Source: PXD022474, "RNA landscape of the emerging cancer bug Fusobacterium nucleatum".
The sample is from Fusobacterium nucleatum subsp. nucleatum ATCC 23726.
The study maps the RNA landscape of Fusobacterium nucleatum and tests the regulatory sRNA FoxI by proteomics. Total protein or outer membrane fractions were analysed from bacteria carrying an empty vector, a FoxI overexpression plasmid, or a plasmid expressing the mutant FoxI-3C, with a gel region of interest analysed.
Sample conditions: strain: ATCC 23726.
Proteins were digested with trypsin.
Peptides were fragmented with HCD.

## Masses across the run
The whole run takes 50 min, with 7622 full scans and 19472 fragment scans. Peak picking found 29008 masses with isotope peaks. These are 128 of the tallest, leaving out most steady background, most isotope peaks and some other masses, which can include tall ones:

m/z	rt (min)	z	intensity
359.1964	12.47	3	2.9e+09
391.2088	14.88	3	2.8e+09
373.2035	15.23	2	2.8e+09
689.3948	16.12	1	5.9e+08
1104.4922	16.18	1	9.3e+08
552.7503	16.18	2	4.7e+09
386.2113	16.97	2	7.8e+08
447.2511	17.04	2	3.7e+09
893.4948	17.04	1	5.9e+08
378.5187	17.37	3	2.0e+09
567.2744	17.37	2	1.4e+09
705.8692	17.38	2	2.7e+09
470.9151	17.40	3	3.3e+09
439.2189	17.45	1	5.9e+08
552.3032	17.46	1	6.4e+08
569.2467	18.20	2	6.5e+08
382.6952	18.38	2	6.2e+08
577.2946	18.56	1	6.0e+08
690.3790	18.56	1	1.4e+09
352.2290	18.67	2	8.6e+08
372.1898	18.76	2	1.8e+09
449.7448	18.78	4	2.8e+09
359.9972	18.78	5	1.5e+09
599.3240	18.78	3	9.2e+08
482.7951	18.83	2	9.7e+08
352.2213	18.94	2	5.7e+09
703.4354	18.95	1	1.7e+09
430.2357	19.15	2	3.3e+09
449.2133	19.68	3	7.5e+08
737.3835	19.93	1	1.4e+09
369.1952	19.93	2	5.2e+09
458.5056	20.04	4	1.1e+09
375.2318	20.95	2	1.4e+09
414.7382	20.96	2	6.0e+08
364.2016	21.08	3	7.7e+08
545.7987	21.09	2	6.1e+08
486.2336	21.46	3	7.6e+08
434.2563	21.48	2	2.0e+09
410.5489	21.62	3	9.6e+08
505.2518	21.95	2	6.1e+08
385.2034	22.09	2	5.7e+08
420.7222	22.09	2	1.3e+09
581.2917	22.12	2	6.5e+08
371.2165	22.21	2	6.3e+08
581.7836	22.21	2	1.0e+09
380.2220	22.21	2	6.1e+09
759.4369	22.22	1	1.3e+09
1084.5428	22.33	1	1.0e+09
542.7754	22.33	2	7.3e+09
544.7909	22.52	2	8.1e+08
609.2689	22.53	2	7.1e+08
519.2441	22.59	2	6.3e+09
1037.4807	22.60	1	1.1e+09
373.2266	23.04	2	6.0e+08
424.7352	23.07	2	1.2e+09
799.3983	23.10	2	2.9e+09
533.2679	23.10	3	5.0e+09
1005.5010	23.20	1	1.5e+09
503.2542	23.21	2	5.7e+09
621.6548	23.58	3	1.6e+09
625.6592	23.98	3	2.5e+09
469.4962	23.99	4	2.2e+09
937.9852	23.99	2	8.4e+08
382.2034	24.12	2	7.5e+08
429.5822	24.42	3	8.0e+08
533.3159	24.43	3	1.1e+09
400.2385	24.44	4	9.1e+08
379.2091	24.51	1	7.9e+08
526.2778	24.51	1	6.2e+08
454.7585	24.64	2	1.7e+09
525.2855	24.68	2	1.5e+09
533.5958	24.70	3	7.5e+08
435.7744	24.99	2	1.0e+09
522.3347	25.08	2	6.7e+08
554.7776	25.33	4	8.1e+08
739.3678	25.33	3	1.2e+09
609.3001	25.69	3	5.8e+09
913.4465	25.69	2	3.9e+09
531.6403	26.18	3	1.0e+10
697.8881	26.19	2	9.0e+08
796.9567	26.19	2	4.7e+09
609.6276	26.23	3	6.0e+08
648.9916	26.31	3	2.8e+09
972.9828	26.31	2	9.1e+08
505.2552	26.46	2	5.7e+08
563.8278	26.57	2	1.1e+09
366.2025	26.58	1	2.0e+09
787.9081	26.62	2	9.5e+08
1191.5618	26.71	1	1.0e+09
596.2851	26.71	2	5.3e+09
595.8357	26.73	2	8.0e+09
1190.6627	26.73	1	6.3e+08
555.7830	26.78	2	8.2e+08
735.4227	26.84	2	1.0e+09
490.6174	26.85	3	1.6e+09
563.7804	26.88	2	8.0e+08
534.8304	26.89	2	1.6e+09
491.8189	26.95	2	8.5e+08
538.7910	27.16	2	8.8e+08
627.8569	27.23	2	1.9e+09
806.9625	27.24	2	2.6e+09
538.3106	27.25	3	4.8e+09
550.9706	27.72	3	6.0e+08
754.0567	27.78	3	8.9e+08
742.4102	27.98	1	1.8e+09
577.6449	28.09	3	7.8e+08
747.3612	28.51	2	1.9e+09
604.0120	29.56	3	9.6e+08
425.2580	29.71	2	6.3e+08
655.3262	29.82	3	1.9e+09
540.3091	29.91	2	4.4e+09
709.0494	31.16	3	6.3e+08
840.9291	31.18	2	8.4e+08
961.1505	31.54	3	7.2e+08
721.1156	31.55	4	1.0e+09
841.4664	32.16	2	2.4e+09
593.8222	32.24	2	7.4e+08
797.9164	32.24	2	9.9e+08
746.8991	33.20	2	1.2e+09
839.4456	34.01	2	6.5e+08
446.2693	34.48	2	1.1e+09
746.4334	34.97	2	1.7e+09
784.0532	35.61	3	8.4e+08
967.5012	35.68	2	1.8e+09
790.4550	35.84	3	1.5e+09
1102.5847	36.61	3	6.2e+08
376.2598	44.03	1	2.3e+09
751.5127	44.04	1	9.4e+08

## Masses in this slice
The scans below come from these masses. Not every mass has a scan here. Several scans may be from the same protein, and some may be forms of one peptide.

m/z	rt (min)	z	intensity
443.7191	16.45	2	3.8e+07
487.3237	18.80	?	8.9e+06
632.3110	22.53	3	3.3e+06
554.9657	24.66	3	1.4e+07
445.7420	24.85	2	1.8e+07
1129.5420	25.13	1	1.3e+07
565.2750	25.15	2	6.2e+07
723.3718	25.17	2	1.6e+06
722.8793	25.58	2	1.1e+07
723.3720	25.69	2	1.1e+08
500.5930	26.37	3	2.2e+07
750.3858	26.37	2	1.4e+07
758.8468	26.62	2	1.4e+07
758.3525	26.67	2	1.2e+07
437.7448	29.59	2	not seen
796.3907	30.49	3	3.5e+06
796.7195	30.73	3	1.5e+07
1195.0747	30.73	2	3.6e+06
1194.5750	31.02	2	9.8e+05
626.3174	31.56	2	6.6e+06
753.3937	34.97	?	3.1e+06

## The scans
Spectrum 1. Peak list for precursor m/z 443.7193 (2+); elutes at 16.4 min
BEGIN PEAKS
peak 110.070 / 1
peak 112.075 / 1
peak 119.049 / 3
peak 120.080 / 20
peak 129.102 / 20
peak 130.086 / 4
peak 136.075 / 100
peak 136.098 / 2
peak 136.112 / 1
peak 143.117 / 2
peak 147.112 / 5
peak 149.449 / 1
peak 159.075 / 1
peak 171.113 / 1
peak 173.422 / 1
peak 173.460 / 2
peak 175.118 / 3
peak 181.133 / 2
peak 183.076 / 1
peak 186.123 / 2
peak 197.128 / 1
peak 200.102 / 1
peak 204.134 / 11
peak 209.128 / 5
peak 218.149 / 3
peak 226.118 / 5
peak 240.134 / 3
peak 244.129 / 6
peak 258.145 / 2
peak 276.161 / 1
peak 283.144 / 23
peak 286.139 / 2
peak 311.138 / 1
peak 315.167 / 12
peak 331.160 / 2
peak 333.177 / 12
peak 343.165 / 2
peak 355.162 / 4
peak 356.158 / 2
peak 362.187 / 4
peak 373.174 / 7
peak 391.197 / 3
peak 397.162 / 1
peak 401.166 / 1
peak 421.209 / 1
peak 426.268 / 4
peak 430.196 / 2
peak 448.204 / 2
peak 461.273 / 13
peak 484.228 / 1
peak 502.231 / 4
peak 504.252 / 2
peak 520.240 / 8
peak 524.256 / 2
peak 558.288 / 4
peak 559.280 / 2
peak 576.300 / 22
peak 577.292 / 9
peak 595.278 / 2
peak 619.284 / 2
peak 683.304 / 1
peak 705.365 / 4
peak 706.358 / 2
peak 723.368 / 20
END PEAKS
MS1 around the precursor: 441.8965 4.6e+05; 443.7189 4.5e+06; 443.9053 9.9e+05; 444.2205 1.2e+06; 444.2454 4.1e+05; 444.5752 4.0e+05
Candidates:
1) YFDKEGK (near certain, 99%)
Labelled peaks: immonium F 120.080; y1-H2O 129.102; y1-NH3 130.086; immonium Y 136.075; y1 147.112; y2-H2O 186.123; y2 204.134; KE-H2O internal 240.134; DK internal 244.129; KE internal 258.145; a2 283.144; b2 311.138; y3-H2O 315.167; y3 333.177; DKE-H2O internal 355.162; y6²⁺ 362.187; DKE internal 373.174; FDK internal 391.197; DKEG internal 430.196; y4 461.273; FDKE internal 520.240; y5-H2O 558.288; y5 576.300; b5 683.304; y6 723.368

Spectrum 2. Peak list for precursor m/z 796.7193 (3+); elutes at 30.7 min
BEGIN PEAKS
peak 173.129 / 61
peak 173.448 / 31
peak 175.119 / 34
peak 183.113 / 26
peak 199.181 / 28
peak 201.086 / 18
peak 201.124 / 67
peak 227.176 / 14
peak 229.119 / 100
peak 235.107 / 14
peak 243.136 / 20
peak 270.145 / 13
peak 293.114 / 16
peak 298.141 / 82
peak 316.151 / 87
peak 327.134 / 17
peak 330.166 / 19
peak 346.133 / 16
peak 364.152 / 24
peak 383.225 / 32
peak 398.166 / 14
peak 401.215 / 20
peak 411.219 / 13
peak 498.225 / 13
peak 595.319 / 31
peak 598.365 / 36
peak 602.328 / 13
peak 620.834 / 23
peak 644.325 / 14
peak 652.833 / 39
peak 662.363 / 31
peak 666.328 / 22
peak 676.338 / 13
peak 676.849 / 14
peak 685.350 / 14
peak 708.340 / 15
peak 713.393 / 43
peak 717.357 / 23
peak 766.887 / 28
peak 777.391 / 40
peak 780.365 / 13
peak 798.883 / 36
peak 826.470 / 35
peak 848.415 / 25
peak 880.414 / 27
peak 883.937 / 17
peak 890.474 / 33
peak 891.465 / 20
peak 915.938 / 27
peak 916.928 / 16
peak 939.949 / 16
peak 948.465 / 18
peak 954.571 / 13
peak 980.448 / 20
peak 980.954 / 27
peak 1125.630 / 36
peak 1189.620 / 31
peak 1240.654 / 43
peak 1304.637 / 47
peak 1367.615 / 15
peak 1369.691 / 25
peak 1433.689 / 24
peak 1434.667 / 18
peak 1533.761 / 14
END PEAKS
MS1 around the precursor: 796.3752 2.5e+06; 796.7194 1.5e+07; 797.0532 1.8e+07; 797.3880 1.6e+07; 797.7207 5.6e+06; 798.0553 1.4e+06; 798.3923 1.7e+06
Candidates:
1) LDSIEAYYEN(deam)GNKIDM(ox)NLLR (near certain, 99%)
Labelled peaks: y1 175.119; LL-CO internal 199.181; EA internal 201.086; a2 201.124; LL internal 227.176; b2 229.119; AY internal 235.107; YE internal 293.114; b3-H2O 298.141; b3 316.151; YY internal 327.134; SIE internal 330.166; EAY internal 364.152; b4-H2O 411.219; y10²⁺ 595.319; y5-CH4SO 598.365; y11-CH4SO²⁺ 620.834; y11-NH3²⁺ 644.325; y11²⁺ 652.833; y5 662.363; y12-H2O²⁺ 708.340; y6-CH4SO 713.393; y12²⁺ 717.357; y13-CH4SO²⁺ 766.887; y6 777.391; y13²⁺ 798.883; y7-CH4SO 826.470; y14-CH4SO²⁺ 848.415; y14²⁺ 880.414; y15-CH4SO²⁺ 883.937; y7 890.474; y15²⁺ 915.938; y8-CH4SO 954.571; y16²⁺ 980.448; y16²⁺ isotope 980.954; y10-CH4SO 1125.630; y10 1189.620; y11-CH4SO 1240.654; y11 1304.637; y12 1433.689

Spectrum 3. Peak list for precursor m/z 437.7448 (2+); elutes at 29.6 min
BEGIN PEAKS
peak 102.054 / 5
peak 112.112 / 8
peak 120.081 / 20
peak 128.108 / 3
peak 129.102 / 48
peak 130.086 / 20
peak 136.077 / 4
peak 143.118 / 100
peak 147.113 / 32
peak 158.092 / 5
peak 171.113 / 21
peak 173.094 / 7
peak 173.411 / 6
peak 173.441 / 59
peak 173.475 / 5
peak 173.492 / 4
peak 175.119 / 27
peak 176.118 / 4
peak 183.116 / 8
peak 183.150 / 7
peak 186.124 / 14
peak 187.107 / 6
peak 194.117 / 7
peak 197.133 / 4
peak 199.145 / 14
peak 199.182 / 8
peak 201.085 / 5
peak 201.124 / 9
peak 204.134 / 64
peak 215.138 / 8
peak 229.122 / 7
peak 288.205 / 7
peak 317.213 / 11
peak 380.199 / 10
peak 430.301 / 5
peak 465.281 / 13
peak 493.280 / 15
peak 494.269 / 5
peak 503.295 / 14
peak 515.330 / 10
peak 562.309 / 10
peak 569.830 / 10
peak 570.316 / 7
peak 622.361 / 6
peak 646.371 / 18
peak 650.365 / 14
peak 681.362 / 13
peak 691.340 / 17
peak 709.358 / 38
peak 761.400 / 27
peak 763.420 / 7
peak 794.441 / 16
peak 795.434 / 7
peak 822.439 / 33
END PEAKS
Candidates:
1) IDMNLLR (very likely, 90%)
Labelled peaks: y1-NH3 158.092; y1 175.119; a2 201.124; b2 229.122; y2 288.205; y4 515.330; y5 646.371; y6 761.400

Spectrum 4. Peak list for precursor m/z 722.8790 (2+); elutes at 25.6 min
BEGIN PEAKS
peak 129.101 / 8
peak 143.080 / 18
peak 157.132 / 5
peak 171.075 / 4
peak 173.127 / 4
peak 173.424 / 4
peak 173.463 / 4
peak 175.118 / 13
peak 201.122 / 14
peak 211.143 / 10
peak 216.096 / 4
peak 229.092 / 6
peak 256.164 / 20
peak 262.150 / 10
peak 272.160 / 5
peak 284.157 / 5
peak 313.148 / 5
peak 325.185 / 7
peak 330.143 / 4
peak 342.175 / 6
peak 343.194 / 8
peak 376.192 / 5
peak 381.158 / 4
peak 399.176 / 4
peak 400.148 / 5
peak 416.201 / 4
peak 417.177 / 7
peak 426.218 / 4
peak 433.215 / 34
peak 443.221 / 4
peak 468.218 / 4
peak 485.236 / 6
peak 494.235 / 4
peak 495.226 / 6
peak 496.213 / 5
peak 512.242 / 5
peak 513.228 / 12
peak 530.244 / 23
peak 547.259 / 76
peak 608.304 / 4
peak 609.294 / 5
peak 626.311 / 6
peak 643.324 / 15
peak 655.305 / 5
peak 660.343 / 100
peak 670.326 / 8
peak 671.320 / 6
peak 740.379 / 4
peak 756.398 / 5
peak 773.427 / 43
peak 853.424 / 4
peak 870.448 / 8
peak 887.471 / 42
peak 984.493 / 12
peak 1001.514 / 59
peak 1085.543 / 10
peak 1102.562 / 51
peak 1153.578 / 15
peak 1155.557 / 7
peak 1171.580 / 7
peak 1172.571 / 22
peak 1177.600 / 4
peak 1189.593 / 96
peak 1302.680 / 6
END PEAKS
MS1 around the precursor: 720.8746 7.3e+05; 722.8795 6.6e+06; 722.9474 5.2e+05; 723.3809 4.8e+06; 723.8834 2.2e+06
Candidates:
1) AAISTNNLLNGNSR (near certain, 99%)
Labelled peaks: b2 143.080; IS-CO internal 173.127; y1 175.118; IS internal 201.122; TN internal 216.096; NN internal 229.092; b3 256.164; y2 262.150; AIS internal 272.160; b4-H2O 325.185; TNN internal 330.143; NNL internal 342.175; b4 343.194; y3 376.192; y4 433.215; y5 547.259; y6-NH3 643.324; b7-NH3 655.305; y6 660.343; y7-NH3 756.398; y7 773.427; y8-NH3 870.448; y8 887.471; y9-NH3 984.493; y9 1001.514; y10-NH3 1085.543; y10 1102.562; y11-H2O 1171.580; y11-NH3 1172.571; y11 1189.593; y12 1302.680

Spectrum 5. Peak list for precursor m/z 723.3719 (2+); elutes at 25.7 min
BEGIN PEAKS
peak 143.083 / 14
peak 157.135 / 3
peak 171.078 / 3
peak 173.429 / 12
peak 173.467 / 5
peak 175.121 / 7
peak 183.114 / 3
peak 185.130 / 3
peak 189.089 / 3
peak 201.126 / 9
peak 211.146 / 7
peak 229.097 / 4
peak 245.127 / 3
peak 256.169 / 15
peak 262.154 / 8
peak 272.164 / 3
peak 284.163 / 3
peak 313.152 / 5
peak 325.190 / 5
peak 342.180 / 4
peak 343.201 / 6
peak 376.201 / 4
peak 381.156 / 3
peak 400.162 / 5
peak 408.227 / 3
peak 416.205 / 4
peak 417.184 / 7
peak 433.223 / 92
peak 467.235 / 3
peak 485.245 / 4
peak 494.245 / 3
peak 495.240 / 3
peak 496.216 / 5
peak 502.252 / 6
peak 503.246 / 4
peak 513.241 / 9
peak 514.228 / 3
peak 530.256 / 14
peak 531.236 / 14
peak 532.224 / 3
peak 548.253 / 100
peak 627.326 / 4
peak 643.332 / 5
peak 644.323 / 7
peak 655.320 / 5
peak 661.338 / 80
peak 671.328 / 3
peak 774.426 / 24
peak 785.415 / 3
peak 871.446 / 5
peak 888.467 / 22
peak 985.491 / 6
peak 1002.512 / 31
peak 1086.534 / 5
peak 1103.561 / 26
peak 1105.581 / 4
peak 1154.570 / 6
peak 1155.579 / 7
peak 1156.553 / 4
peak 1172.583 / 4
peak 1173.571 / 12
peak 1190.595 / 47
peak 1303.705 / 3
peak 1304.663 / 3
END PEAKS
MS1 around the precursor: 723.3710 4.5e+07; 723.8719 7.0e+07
Against scan 4, the neutral mass is about 0.99 Da heavier. The peaks in common include that scan's b2, b3, b4, y1, y2, y3 and y4. Moved by the same mass: scan 4's y5 to 548.253, y6 to 661.338, y7 to 774.426, y8 to 888.467, y9 to 1002.512.
Candidates:
1) AAISTNNLLN(deam)GNSR (near certain, 99%)
Labelled peaks: b2 143.083; AI-CO internal 157.135; ST-H2O internal 171.078; y1 175.121; IS-H2O internal 183.114; AI internal 185.130; ST internal 189.089; IS internal 201.126; NN internal 229.097; y2-NH3 245.127; b3 256.169; y2 262.154; AIS internal 272.164; b4-H2O 325.190; NNL internal 342.180; b4 343.201; y3 376.201; y4 433.223; y5 548.253; y12-H2O²⁺ 643.332; b7-NH3 655.320; y6 661.338; y7 774.426; b8 785.415; y8-NH3 871.446; y8 888.467; y9-NH3 985.491; y9 1002.512; y10-NH3 1086.534; y10 1103.561; y11-H2O 1172.583; y11-NH3 1173.571; y11 1190.595

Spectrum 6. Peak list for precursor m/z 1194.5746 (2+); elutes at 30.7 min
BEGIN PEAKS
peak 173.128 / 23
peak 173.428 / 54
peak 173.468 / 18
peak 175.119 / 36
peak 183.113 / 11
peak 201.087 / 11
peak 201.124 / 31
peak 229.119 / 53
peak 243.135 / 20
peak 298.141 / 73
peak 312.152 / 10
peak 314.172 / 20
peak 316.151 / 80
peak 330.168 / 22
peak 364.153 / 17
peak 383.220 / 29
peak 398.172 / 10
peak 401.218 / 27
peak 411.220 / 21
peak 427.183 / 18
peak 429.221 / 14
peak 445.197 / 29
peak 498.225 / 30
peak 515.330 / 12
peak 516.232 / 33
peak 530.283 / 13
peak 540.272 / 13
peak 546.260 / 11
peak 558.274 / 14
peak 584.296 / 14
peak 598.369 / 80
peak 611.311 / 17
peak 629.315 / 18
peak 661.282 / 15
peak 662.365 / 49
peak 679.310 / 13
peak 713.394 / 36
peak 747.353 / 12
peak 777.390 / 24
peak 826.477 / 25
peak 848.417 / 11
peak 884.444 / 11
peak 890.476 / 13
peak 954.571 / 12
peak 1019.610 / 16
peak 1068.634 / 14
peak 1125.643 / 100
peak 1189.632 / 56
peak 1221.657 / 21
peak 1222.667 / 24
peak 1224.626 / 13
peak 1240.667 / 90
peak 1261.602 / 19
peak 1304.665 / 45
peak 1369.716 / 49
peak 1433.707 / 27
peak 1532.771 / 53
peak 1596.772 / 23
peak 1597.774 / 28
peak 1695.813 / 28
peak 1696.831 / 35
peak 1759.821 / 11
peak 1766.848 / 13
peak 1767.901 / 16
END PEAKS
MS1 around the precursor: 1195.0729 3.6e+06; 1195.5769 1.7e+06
Same neutral mass as scan 2, at another charge and at about the same time. The peaks in common include that scan's b3, y1, y5, y6, y7, y10, y11 and y12.
Candidates:
1) LDSIEAYYEN(deam)GNKIDM(ox)NLLR (near certain, 99%)
Labelled peaks: y1 175.119; a2 201.124; b2 229.119; b3-H2O 298.141; IEA internal 314.172; b3 316.151; SIE internal 330.168; EAY internal 364.153; AYY internal 398.172; b4-H2O 411.220; y4 515.330; a5 530.283; b5-H2O 540.272; b5 558.274; y5-CH4SO 598.369; b6-H2O 611.311; b6 629.315; y5 662.365; y6-CH4SO 713.394; y6 777.390; y7-CH4SO 826.477; y7 890.476; y8-CH4SO 954.571; y10-CH4SO 1125.643; y10 1189.632; y11-CH4SO 1240.667; y11 1304.665; y12-CH4SO 1369.716; y12 1433.707; y13-CH4SO 1532.771; y13 1596.772; y13 isotope 1597.774; y14 1759.821

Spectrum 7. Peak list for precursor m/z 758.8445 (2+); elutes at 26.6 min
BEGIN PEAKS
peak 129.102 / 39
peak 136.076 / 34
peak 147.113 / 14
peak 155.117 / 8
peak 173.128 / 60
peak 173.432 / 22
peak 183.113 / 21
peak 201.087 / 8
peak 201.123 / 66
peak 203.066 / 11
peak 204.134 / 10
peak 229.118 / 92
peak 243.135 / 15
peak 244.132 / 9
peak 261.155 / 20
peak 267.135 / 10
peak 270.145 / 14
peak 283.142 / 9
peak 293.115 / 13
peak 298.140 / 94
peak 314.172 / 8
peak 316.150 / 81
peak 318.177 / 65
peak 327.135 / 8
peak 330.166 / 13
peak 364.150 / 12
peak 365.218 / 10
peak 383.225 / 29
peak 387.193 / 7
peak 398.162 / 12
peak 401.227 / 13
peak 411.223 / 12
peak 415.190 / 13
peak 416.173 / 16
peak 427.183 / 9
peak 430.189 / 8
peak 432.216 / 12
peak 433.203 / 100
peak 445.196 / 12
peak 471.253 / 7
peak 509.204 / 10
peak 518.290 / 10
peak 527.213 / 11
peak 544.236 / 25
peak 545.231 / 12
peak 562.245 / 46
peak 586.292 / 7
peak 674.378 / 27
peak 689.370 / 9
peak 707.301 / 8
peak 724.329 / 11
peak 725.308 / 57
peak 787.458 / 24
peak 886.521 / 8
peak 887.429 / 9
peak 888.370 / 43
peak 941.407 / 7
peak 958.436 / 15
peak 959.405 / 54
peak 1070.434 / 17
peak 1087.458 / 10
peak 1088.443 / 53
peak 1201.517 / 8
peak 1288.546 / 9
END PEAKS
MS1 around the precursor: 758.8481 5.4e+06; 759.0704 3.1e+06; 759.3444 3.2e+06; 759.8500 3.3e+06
Against scan 6, this peptide measures about 871.46 Da lighter. Shared peaks include that scan's b2 and b3. Shifted by that mass: scan 6's y10 to 318.177 (y3 here), y11 to 433.203 (y4 here), y12 to 562.245 (y5 here), y13 to 725.308 (y6 here), y14 to 888.370 (y7 here).
Candidates:
1) LDSIEAYYEN(deam)GNK (near certain, 98%)
Labelled peaks: y1-H2O 129.102; immonium Y 136.076; y1 147.113; EA internal 201.087; a2 201.123; DS internal 203.066; b2 229.118; IE internal 243.135; y2-NH3 244.132; y2 261.155; b3-H2O 298.140; IEA internal 314.172; b3 316.150; y3 318.177; YY internal 327.135; SIE internal 330.166; EAY internal 364.150; b4-H2O 411.223; y4-H2O 415.190; y4-NH3 416.173; y4 433.203; EAYY internal 527.213; y5-H2O 544.236; y5 562.245; y6-H2O 707.301; y6 725.308; y7 888.370; y8-H2O 941.407; y8 959.405; y9-H2O 1070.434; y9 1088.443

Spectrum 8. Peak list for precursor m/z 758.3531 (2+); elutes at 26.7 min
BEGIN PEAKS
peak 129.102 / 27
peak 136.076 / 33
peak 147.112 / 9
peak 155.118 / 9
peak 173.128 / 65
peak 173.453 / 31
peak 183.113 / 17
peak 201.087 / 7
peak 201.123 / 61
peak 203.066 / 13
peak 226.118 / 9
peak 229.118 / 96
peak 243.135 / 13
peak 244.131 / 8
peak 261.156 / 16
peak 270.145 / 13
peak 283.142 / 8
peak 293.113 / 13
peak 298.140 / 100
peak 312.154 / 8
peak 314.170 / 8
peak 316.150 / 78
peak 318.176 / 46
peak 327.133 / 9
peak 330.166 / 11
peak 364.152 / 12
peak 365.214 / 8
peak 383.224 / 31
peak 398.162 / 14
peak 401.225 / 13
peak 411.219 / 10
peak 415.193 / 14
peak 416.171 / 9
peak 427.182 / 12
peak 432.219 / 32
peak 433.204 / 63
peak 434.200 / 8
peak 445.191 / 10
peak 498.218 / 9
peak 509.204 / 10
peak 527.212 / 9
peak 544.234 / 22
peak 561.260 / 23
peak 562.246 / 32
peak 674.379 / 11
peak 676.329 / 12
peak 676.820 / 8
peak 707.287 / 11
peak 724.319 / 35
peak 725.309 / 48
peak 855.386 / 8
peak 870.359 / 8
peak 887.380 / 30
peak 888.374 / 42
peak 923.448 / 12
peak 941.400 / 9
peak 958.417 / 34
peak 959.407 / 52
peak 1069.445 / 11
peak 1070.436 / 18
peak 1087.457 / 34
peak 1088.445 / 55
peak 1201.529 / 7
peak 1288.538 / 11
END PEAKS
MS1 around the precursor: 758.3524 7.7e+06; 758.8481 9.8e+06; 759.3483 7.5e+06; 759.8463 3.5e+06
Compared with scan 7, the neutral mass is about 0.98 Da lighter. Recurring here: that scan's b2, b3, y1, y2 and y3. Shifted by that mass: scan 7's y4 to 432.219, y5 to 561.260, y6 to 724.319, y7 to 887.380, y8 to 958.417.
Candidates:
1) LDSIEAYYENGNK (near certain, 99%)
Labelled peaks: y1-H2O 129.102; immonium Y 136.076; y1 147.112; EA internal 201.087; a2 201.123; DS internal 203.066; b2 229.118; IE internal 243.135; y2-NH3 244.131; y2 261.156; YE internal 293.113; b3-H2O 298.140; SIE-H2O internal 312.154; IEA internal 314.170; b3 316.150; y3 318.176; YY internal 327.133; SIE internal 330.166; EAY internal 364.152; b4-H2O 411.219; y4-NH3 415.193; y4 432.219; DSIE internal 445.191; EAYY internal 527.212; y9²⁺ 544.234; y5 561.260; y6-NH3 707.287; y6 724.319; y7-NH3 870.359; y7 887.380; y8-NH3 941.400; y8 958.417; y9-H2O 1069.445; y9-NH3 1070.436; y9 1087.457

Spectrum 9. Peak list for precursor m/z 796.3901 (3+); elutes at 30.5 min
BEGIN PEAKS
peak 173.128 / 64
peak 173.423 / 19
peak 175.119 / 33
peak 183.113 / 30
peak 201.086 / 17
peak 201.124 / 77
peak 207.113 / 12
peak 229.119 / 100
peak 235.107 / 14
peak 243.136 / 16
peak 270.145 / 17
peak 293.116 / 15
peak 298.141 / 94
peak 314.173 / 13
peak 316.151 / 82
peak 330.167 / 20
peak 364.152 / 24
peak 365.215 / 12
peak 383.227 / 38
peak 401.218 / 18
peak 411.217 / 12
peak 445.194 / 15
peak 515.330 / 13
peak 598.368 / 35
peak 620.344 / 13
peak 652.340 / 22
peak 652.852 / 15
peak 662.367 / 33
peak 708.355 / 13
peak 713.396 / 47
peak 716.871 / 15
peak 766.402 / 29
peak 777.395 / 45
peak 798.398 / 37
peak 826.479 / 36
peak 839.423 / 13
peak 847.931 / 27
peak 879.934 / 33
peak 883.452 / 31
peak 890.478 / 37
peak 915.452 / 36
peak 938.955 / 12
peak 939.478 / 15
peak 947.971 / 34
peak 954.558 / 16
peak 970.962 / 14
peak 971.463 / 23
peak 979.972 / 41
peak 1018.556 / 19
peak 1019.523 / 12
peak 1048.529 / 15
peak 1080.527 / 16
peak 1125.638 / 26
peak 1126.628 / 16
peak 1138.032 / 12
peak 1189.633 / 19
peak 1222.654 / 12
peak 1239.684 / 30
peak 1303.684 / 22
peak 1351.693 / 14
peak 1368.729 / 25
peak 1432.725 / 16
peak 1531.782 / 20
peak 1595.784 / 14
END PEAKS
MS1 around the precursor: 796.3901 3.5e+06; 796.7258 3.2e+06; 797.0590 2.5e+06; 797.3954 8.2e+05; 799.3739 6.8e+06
Against scan 6, this peptide measures about 0.99 Da lighter. Recurring here: scan 6's b2, b3, y1, y4, y5, y6, y7 and y10. Shifted by that mass: that scan's y11 to 1303.684, y12 to 1432.725, y13 to 1595.784.
Candidates:
1) LDSIEAYYENGNKIDM(ox)NLLR (near certain, 99%)
Labelled peaks: y1 175.119; EA internal 201.086; a2 201.124; AY-CO internal 207.113; b2 229.119; AY internal 235.107; IE internal 243.136; YE internal 293.116; b3-H2O 298.141; IEA internal 314.173; b3 316.151; SIE internal 330.167; EAY internal 364.152; DSIE internal 445.194; y4 515.330; y5-CH4SO 598.368; y11-CH4SO²⁺ 620.344; y11²⁺ 652.340; y5 662.367; y12-NH3²⁺ 708.355; y6-CH4SO 713.396; y12²⁺ 716.871; y13-CH4SO²⁺ 766.402; y6 777.395; y13²⁺ 798.398; y7-CH4SO 826.479; y14-CH4SO²⁺ 847.931; y14²⁺ 879.934; y15-CH4SO²⁺ 883.452; y7 890.478; y15²⁺ 915.452; y16-CH4SO²⁺ 947.971; y16-H2O²⁺ 970.962; y16-NH3²⁺ 971.463; y16²⁺ 979.972; y10-CH4SO 1125.638; y10 1189.633; y11-CH4SO 1239.684; y11 1303.684; y12-CH4SO 1368.729; y12 1432.725; y13-CH4SO 1531.782; y13 1595.784

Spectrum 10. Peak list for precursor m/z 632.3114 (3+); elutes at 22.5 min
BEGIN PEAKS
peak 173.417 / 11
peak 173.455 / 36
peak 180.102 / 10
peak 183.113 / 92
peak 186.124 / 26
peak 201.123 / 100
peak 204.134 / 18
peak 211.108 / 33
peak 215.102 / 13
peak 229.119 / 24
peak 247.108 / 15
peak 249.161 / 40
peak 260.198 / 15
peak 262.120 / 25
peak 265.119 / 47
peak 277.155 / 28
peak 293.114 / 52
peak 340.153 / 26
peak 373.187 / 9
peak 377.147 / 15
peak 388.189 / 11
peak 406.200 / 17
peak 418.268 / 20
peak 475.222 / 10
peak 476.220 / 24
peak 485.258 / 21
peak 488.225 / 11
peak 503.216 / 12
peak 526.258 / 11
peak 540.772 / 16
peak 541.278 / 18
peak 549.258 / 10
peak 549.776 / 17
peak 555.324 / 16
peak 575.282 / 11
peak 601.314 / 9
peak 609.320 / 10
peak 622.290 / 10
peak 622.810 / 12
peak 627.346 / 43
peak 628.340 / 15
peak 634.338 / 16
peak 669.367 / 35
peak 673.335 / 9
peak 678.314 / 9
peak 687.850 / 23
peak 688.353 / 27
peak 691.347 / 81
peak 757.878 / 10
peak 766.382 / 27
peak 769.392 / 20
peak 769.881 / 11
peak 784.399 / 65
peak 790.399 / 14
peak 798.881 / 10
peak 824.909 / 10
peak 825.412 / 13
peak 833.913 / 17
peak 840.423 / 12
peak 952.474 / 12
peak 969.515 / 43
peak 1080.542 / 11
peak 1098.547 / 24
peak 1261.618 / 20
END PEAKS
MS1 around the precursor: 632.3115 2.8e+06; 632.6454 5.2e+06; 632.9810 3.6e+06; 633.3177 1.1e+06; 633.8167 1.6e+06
Candidates:
1) EVEYLYEGKN(deam)NHGTIK (very likely, 95%)
Labelled peaks: GK internal 186.124; a2 201.123; b2-H2O 211.108; b2 229.119; YL-CO internal 249.161; y2 260.198; EY-CO internal 265.119; YL internal 277.155; EY internal 293.114; b3-H2O 340.153; EYL-H2O internal 388.189; EYL internal 406.200; y4 418.268; y9²⁺ 485.258; b4-H2O 503.216; y10-H2O²⁺ 540.772; y10-H2O²⁺ isotope 541.278; y10²⁺ 549.776; y5 555.324; y11-NH3²⁺ 622.810; y6 669.367; y12²⁺ 687.850; y12²⁺ isotope 688.353; y7-H2O 766.382; y13²⁺ 769.392; y7 784.399; y14-H2O²⁺ 824.909; y14-H2O²⁺ isotope 825.412; y14²⁺ 833.913; y9-NH3 952.474; y9 969.515; y10-H2O 1080.542; y10 1098.547; y11 1261.618

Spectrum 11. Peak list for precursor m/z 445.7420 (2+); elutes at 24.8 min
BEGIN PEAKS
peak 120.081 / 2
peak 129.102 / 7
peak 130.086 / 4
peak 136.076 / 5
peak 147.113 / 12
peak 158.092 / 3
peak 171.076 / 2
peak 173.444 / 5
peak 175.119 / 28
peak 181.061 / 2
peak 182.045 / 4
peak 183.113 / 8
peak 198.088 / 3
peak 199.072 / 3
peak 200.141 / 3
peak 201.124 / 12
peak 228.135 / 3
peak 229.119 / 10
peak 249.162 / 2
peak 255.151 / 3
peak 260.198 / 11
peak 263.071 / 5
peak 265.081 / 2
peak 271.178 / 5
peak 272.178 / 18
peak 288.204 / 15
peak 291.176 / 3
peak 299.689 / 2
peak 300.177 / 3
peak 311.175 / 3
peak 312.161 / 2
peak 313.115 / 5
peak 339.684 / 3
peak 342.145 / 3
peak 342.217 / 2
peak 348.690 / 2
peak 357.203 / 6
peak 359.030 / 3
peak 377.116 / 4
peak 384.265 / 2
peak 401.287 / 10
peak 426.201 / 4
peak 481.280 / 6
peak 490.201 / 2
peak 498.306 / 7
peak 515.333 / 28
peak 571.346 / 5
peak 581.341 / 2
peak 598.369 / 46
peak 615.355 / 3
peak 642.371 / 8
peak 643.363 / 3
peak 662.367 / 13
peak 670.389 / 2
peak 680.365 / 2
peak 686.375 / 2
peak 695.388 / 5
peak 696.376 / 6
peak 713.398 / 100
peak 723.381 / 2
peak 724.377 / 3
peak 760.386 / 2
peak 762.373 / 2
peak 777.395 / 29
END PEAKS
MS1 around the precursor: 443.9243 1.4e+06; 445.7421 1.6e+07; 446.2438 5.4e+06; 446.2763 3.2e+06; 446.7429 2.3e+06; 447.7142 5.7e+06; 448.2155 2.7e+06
Against scan 3, the neutral mass is about 15.99 Da heavier. Recurring here: that scan's b2, y1, y2 and y4. Shifted by that mass: scan 3's y5 to 662.367, y6 to 777.395.
Candidates:
1) IDM(ox)NLLR (near certain, 99%)
Labelled peaks: y1-NH3 158.092; y1 175.119; a2 201.124; b2 229.119; y2-NH3 271.178; y2 288.204; DM(ox)N internal 377.116; y3-NH3 384.265; y3 401.287; b4-CH4SO 426.201; b4 490.201; y4-NH3 498.306; y4 515.333; y5-CH4SO 598.369; y5 662.367; y6-CH4SO 713.398; y6 777.395

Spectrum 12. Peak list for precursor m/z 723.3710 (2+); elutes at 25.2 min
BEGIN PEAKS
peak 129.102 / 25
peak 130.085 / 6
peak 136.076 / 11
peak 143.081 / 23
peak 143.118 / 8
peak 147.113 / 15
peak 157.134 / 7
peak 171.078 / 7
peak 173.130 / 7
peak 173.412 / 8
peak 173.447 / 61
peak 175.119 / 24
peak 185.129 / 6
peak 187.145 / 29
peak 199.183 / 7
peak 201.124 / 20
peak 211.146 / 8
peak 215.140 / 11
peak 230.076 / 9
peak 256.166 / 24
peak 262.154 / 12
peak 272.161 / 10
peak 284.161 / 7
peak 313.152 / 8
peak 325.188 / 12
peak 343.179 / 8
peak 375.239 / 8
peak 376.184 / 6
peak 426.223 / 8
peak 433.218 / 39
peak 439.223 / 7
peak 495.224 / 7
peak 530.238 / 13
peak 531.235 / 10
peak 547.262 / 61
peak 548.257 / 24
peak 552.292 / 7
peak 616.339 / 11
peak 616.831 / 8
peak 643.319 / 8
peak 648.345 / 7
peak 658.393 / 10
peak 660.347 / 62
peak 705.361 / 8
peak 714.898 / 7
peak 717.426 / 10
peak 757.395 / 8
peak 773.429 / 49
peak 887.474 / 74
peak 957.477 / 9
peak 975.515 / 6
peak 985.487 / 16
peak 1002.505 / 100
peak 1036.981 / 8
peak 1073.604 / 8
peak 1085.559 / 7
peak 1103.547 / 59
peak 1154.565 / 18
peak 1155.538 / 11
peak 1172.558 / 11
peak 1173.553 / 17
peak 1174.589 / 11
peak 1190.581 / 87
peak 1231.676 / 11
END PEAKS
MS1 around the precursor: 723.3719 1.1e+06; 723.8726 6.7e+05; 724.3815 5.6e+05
The same precursor as scan 5. A modification may sit on another residue here, which would move the fragments between the two sites. Shared peaks include that scan's b2, b3, y1, y2, y4, y9, y10 and y11.
Candidates:
1) AAISTN(deam)NLLNGNSR (near certain, 98%)
Labelled peaks: b2 143.081; AI-CO internal 157.134; IS-CO internal 173.130; y1 175.119; AI internal 185.129; IS internal 201.124; N(deam)N internal 230.076; b3 256.166; y2 262.154; AIS internal 272.161; b4-H2O 325.188; y4 433.218; y5-NH3 530.238; y5 547.262; y6-NH3 643.319; y6 660.347; y7 773.429; y8 887.474; y9-NH3 985.487; y9 1002.505; y10 1103.547; y11-H2O 1172.558; y11-NH3 1173.553; y11 1190.581

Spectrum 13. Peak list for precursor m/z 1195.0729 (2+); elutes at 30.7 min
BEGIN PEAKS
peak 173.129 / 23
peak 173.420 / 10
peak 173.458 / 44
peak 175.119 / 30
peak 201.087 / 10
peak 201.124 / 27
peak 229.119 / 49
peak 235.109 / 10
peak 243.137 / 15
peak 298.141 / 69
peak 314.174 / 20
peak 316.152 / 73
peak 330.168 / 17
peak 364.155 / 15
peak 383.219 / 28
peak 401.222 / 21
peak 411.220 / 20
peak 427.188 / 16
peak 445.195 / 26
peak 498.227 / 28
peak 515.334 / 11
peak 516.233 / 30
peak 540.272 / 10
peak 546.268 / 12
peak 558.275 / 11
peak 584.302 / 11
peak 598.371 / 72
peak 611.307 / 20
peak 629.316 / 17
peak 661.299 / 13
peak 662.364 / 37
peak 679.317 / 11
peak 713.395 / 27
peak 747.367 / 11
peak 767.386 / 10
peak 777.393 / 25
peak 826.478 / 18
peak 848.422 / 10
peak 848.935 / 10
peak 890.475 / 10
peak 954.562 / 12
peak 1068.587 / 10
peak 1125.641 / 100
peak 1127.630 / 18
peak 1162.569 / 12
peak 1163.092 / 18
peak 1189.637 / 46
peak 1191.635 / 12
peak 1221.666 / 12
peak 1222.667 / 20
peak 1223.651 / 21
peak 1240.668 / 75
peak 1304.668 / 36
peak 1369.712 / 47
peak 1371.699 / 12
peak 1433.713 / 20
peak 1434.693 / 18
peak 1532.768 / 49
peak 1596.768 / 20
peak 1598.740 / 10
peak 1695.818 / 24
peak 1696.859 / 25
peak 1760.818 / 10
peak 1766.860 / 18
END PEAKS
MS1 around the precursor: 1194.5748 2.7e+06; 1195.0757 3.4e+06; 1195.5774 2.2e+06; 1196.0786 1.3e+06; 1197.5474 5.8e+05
Candidates:
1) LDSIEAYYEN(deam)GNKIDM(ox)NLLR via the M+1 peak (very likely, 90%)
Labelled peaks: y1 175.119; a2 201.124; b2 229.119; b3-H2O 298.141; IEA internal 314.174; b3 316.152; SIE internal 330.168; b4-H2O 411.220; DSIE internal 445.195; y4 515.334; b5-H2O 540.272; b5 558.275; y5-CH4SO 598.371; b6-H2O 611.307; b6 629.316; y5 662.364; y6-CH4SO 713.395; y6 777.393; y7-CH4SO 826.478; y7 890.475; y10-CH4SO 1125.641; p-CH4SO²⁺ 1162.569; y10 1189.637; y11-CH4SO 1240.668; y11 1304.668; y12-CH4SO 1369.712; y12 1433.713; y13-CH4SO 1532.768; y13 1596.768

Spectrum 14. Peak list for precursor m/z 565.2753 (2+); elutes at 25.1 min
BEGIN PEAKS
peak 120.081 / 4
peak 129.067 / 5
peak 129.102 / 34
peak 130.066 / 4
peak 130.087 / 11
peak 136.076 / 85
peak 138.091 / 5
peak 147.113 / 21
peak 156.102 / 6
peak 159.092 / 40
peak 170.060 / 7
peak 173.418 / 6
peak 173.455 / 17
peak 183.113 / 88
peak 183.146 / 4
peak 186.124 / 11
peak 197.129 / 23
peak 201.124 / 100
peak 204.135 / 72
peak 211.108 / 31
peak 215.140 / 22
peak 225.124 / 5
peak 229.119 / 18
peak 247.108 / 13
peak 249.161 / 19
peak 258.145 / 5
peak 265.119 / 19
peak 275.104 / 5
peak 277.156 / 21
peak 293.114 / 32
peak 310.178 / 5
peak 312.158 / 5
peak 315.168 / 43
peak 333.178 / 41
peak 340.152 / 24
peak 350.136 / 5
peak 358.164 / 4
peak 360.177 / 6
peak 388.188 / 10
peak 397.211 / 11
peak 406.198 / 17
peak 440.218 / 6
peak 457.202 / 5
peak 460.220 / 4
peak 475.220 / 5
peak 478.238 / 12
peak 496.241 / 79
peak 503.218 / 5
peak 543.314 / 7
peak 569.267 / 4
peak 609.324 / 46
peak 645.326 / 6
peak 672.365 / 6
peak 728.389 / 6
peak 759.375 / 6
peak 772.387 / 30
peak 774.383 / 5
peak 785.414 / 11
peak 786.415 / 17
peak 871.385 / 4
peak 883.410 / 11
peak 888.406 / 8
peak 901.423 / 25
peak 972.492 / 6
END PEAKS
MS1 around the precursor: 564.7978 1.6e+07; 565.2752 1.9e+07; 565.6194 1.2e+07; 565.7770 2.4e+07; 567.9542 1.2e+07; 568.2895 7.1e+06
Compared with scan 10, this peptide measures about 765.38 Da lighter. Recurring here: that scan's b2. Moved by the same mass: that scan's y9 to 204.135 (y2 here), y10 to 333.178 (y3 here), y11 to 496.241 (y4 here).
Candidates:
1) EVEYLYEGK (near certain, 99%)
Labelled peaks: y1-H2O 129.102; y1-NH3 130.087; immonium Y 136.076; y1 147.113; y2-H2O 186.124; a2 201.124; y2 204.135; b2-H2O 211.108; b2 229.119; YL-CO internal 249.161; EY-CO internal 265.119; EY-H2O internal 275.104; YL internal 277.156; EY internal 293.114; y3-H2O 315.168; y3 333.178; b3-H2O 340.152; YEG internal 350.136; b3 358.164; EYL-H2O internal 388.188; EYL internal 406.198; YLY internal 440.218; y4 496.241; b4-H2O 503.218; y5 609.324; y6 772.387; y7-H2O 883.410; y7 901.423

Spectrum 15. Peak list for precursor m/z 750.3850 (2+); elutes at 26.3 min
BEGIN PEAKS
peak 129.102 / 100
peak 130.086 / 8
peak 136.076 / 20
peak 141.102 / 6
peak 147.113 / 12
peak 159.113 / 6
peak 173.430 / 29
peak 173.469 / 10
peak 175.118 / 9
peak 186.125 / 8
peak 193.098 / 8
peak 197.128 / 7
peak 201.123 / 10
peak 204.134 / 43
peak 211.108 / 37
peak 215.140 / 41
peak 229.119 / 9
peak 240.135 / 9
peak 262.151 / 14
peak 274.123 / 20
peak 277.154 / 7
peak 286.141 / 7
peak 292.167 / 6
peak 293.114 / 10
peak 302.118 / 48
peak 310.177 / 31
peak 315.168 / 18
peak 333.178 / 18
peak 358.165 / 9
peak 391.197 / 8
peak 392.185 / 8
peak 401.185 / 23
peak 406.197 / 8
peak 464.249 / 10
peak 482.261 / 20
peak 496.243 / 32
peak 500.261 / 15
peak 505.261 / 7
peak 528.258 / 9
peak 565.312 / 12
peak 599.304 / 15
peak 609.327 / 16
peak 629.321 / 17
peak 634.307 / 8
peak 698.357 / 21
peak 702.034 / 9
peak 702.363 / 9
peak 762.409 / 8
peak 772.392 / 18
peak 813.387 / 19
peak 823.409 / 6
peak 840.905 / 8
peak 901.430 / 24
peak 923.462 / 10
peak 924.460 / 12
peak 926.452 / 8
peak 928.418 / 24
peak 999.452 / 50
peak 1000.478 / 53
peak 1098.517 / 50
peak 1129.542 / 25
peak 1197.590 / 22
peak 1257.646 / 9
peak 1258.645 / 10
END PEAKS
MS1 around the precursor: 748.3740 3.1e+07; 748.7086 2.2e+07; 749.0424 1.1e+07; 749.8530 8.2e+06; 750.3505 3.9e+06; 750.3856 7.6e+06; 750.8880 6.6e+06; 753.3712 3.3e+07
Compared with scan 14, this peptide measures about 370.22 Da heavier. Recurring here: that scan's y1, y2, y3, y4, y5, y6 and y7.
Candidates:
1) EIKEVEYLYEGK (near certain, 99%)
Labelled peaks: y1-H2O 129.102; y1-NH3 130.086; immonium Y 136.076; y1 147.113; y2-H2O 186.125; y2 204.134; a2 215.140; y3-H2O 315.168; y3 333.178; EVE internal 358.165; VEY internal 392.185; EYL internal 406.197; b4-H2O 482.261; y4 496.243; y5 609.327; y10²⁺ 629.321; y6 772.392; y7 901.430; y9 1129.542; y10 1257.646; y10 isotope 1258.645

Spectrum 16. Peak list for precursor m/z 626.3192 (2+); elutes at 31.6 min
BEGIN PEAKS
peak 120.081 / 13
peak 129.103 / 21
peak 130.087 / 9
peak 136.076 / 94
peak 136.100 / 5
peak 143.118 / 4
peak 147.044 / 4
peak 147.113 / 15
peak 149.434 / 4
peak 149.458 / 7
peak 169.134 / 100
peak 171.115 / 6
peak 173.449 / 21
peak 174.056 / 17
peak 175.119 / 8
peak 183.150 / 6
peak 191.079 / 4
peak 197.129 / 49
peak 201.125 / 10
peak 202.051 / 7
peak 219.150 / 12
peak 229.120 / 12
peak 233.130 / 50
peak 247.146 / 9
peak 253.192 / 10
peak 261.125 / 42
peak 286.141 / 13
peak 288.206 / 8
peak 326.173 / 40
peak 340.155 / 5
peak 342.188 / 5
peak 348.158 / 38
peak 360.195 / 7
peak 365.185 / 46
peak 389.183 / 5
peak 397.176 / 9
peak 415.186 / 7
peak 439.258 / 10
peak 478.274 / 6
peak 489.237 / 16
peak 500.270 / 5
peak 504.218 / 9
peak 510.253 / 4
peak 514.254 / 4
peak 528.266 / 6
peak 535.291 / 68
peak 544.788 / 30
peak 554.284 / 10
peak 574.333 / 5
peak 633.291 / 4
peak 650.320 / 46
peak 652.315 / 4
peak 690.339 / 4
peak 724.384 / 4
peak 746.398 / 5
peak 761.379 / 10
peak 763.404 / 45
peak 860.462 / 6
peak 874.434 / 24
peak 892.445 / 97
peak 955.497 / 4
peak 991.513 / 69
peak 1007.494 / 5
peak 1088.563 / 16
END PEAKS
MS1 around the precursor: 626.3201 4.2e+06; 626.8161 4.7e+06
Candidates:
1) YPVEIDGLW(diox)K (very likely, 90%)
Labelled peaks: y1-H2O 129.103; y1-NH3 130.087; immonium Y 136.076; GL-CO internal 143.118; y1 147.113; PV-CO internal 169.134; GL internal 171.115; PV internal 197.129; VE-CO internal 201.125; VE internal 229.120; a2 233.130; b2 261.125; IDG internal 286.141; PVE internal 326.173; b3-H2O 342.188; y2-NH3 348.158; b3 360.195; y2 365.185; GLW(diox) internal 389.183; EIDG internal 415.186; PVEI internal 439.258; y3 478.274; b4 489.237; y4 535.291; y9²⁺ 544.788; PVEID internal 554.284; y5-NH3 633.291; y5 650.320; y6 763.404; y7-H2O 874.434; y7 892.445; y8 991.513; y9 1088.563

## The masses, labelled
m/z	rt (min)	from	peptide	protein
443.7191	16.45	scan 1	YFDKEGK	MORN repeat protein (D5RAH8)
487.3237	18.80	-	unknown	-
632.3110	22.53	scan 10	EVEYLYEGKN(deam)NHGTIK	MORN repeat protein (D5RAH8)
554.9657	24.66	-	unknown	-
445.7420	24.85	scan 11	IDM(ox)NLLR	MORN repeat protein (D5RAH8)
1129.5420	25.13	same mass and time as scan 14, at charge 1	EVEYLYEGK	MORN repeat protein (D5RAH8)
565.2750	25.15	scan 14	EVEYLYEGK	MORN repeat protein (D5RAH8)
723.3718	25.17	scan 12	AAISTN(deam)NLLNGNSR	MORN repeat protein (D5RAH8)
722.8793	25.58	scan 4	AAISTNNLLNGNSR	MORN repeat protein (D5RAH8)
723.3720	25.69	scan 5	AAISTNNLLN(deam)GNSR	MORN repeat protein (D5RAH8)
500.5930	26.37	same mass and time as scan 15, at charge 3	EIKEVEYLYEGK	MORN repeat protein (D5RAH8)
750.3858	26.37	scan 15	EIKEVEYLYEGK	MORN repeat protein (D5RAH8)
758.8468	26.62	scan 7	LDSIEAYYEN(deam)GNK	MORN repeat protein (D5RAH8)
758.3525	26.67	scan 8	LDSIEAYYENGNK	MORN repeat protein (D5RAH8)
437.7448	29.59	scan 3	IDMNLLR	MORN repeat protein (D5RAH8)
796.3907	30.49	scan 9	LDSIEAYYENGNKIDM(ox)NLLR	MORN repeat protein (D5RAH8)
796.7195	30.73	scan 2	LDSIEAYYEN(deam)GNKIDM(ox)NLLR	MORN repeat protein (D5RAH8)
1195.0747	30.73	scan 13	LDSIEAYYEN(deam)GNKIDM(ox)NLLR via the M+1 peak	MORN repeat protein (D5RAH8)
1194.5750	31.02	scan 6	LDSIEAYYEN(deam)GNKIDM(ox)NLLR	MORN repeat protein (D5RAH8)
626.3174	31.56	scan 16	YPVEIDGLW(diox)K	MORN repeat protein (D5RAH8)
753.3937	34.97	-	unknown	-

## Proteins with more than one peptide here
- Scans 1, 2, 3, 4, 5, 6, 7, 8, 9, 10, 11, 12, 13, 14, 15 and 16: 9 peptides of MORN repeat protein (HMPREF0397_0213, D5RAH8). These scans cover residues 98-123 and 128-171 of its 368 residues.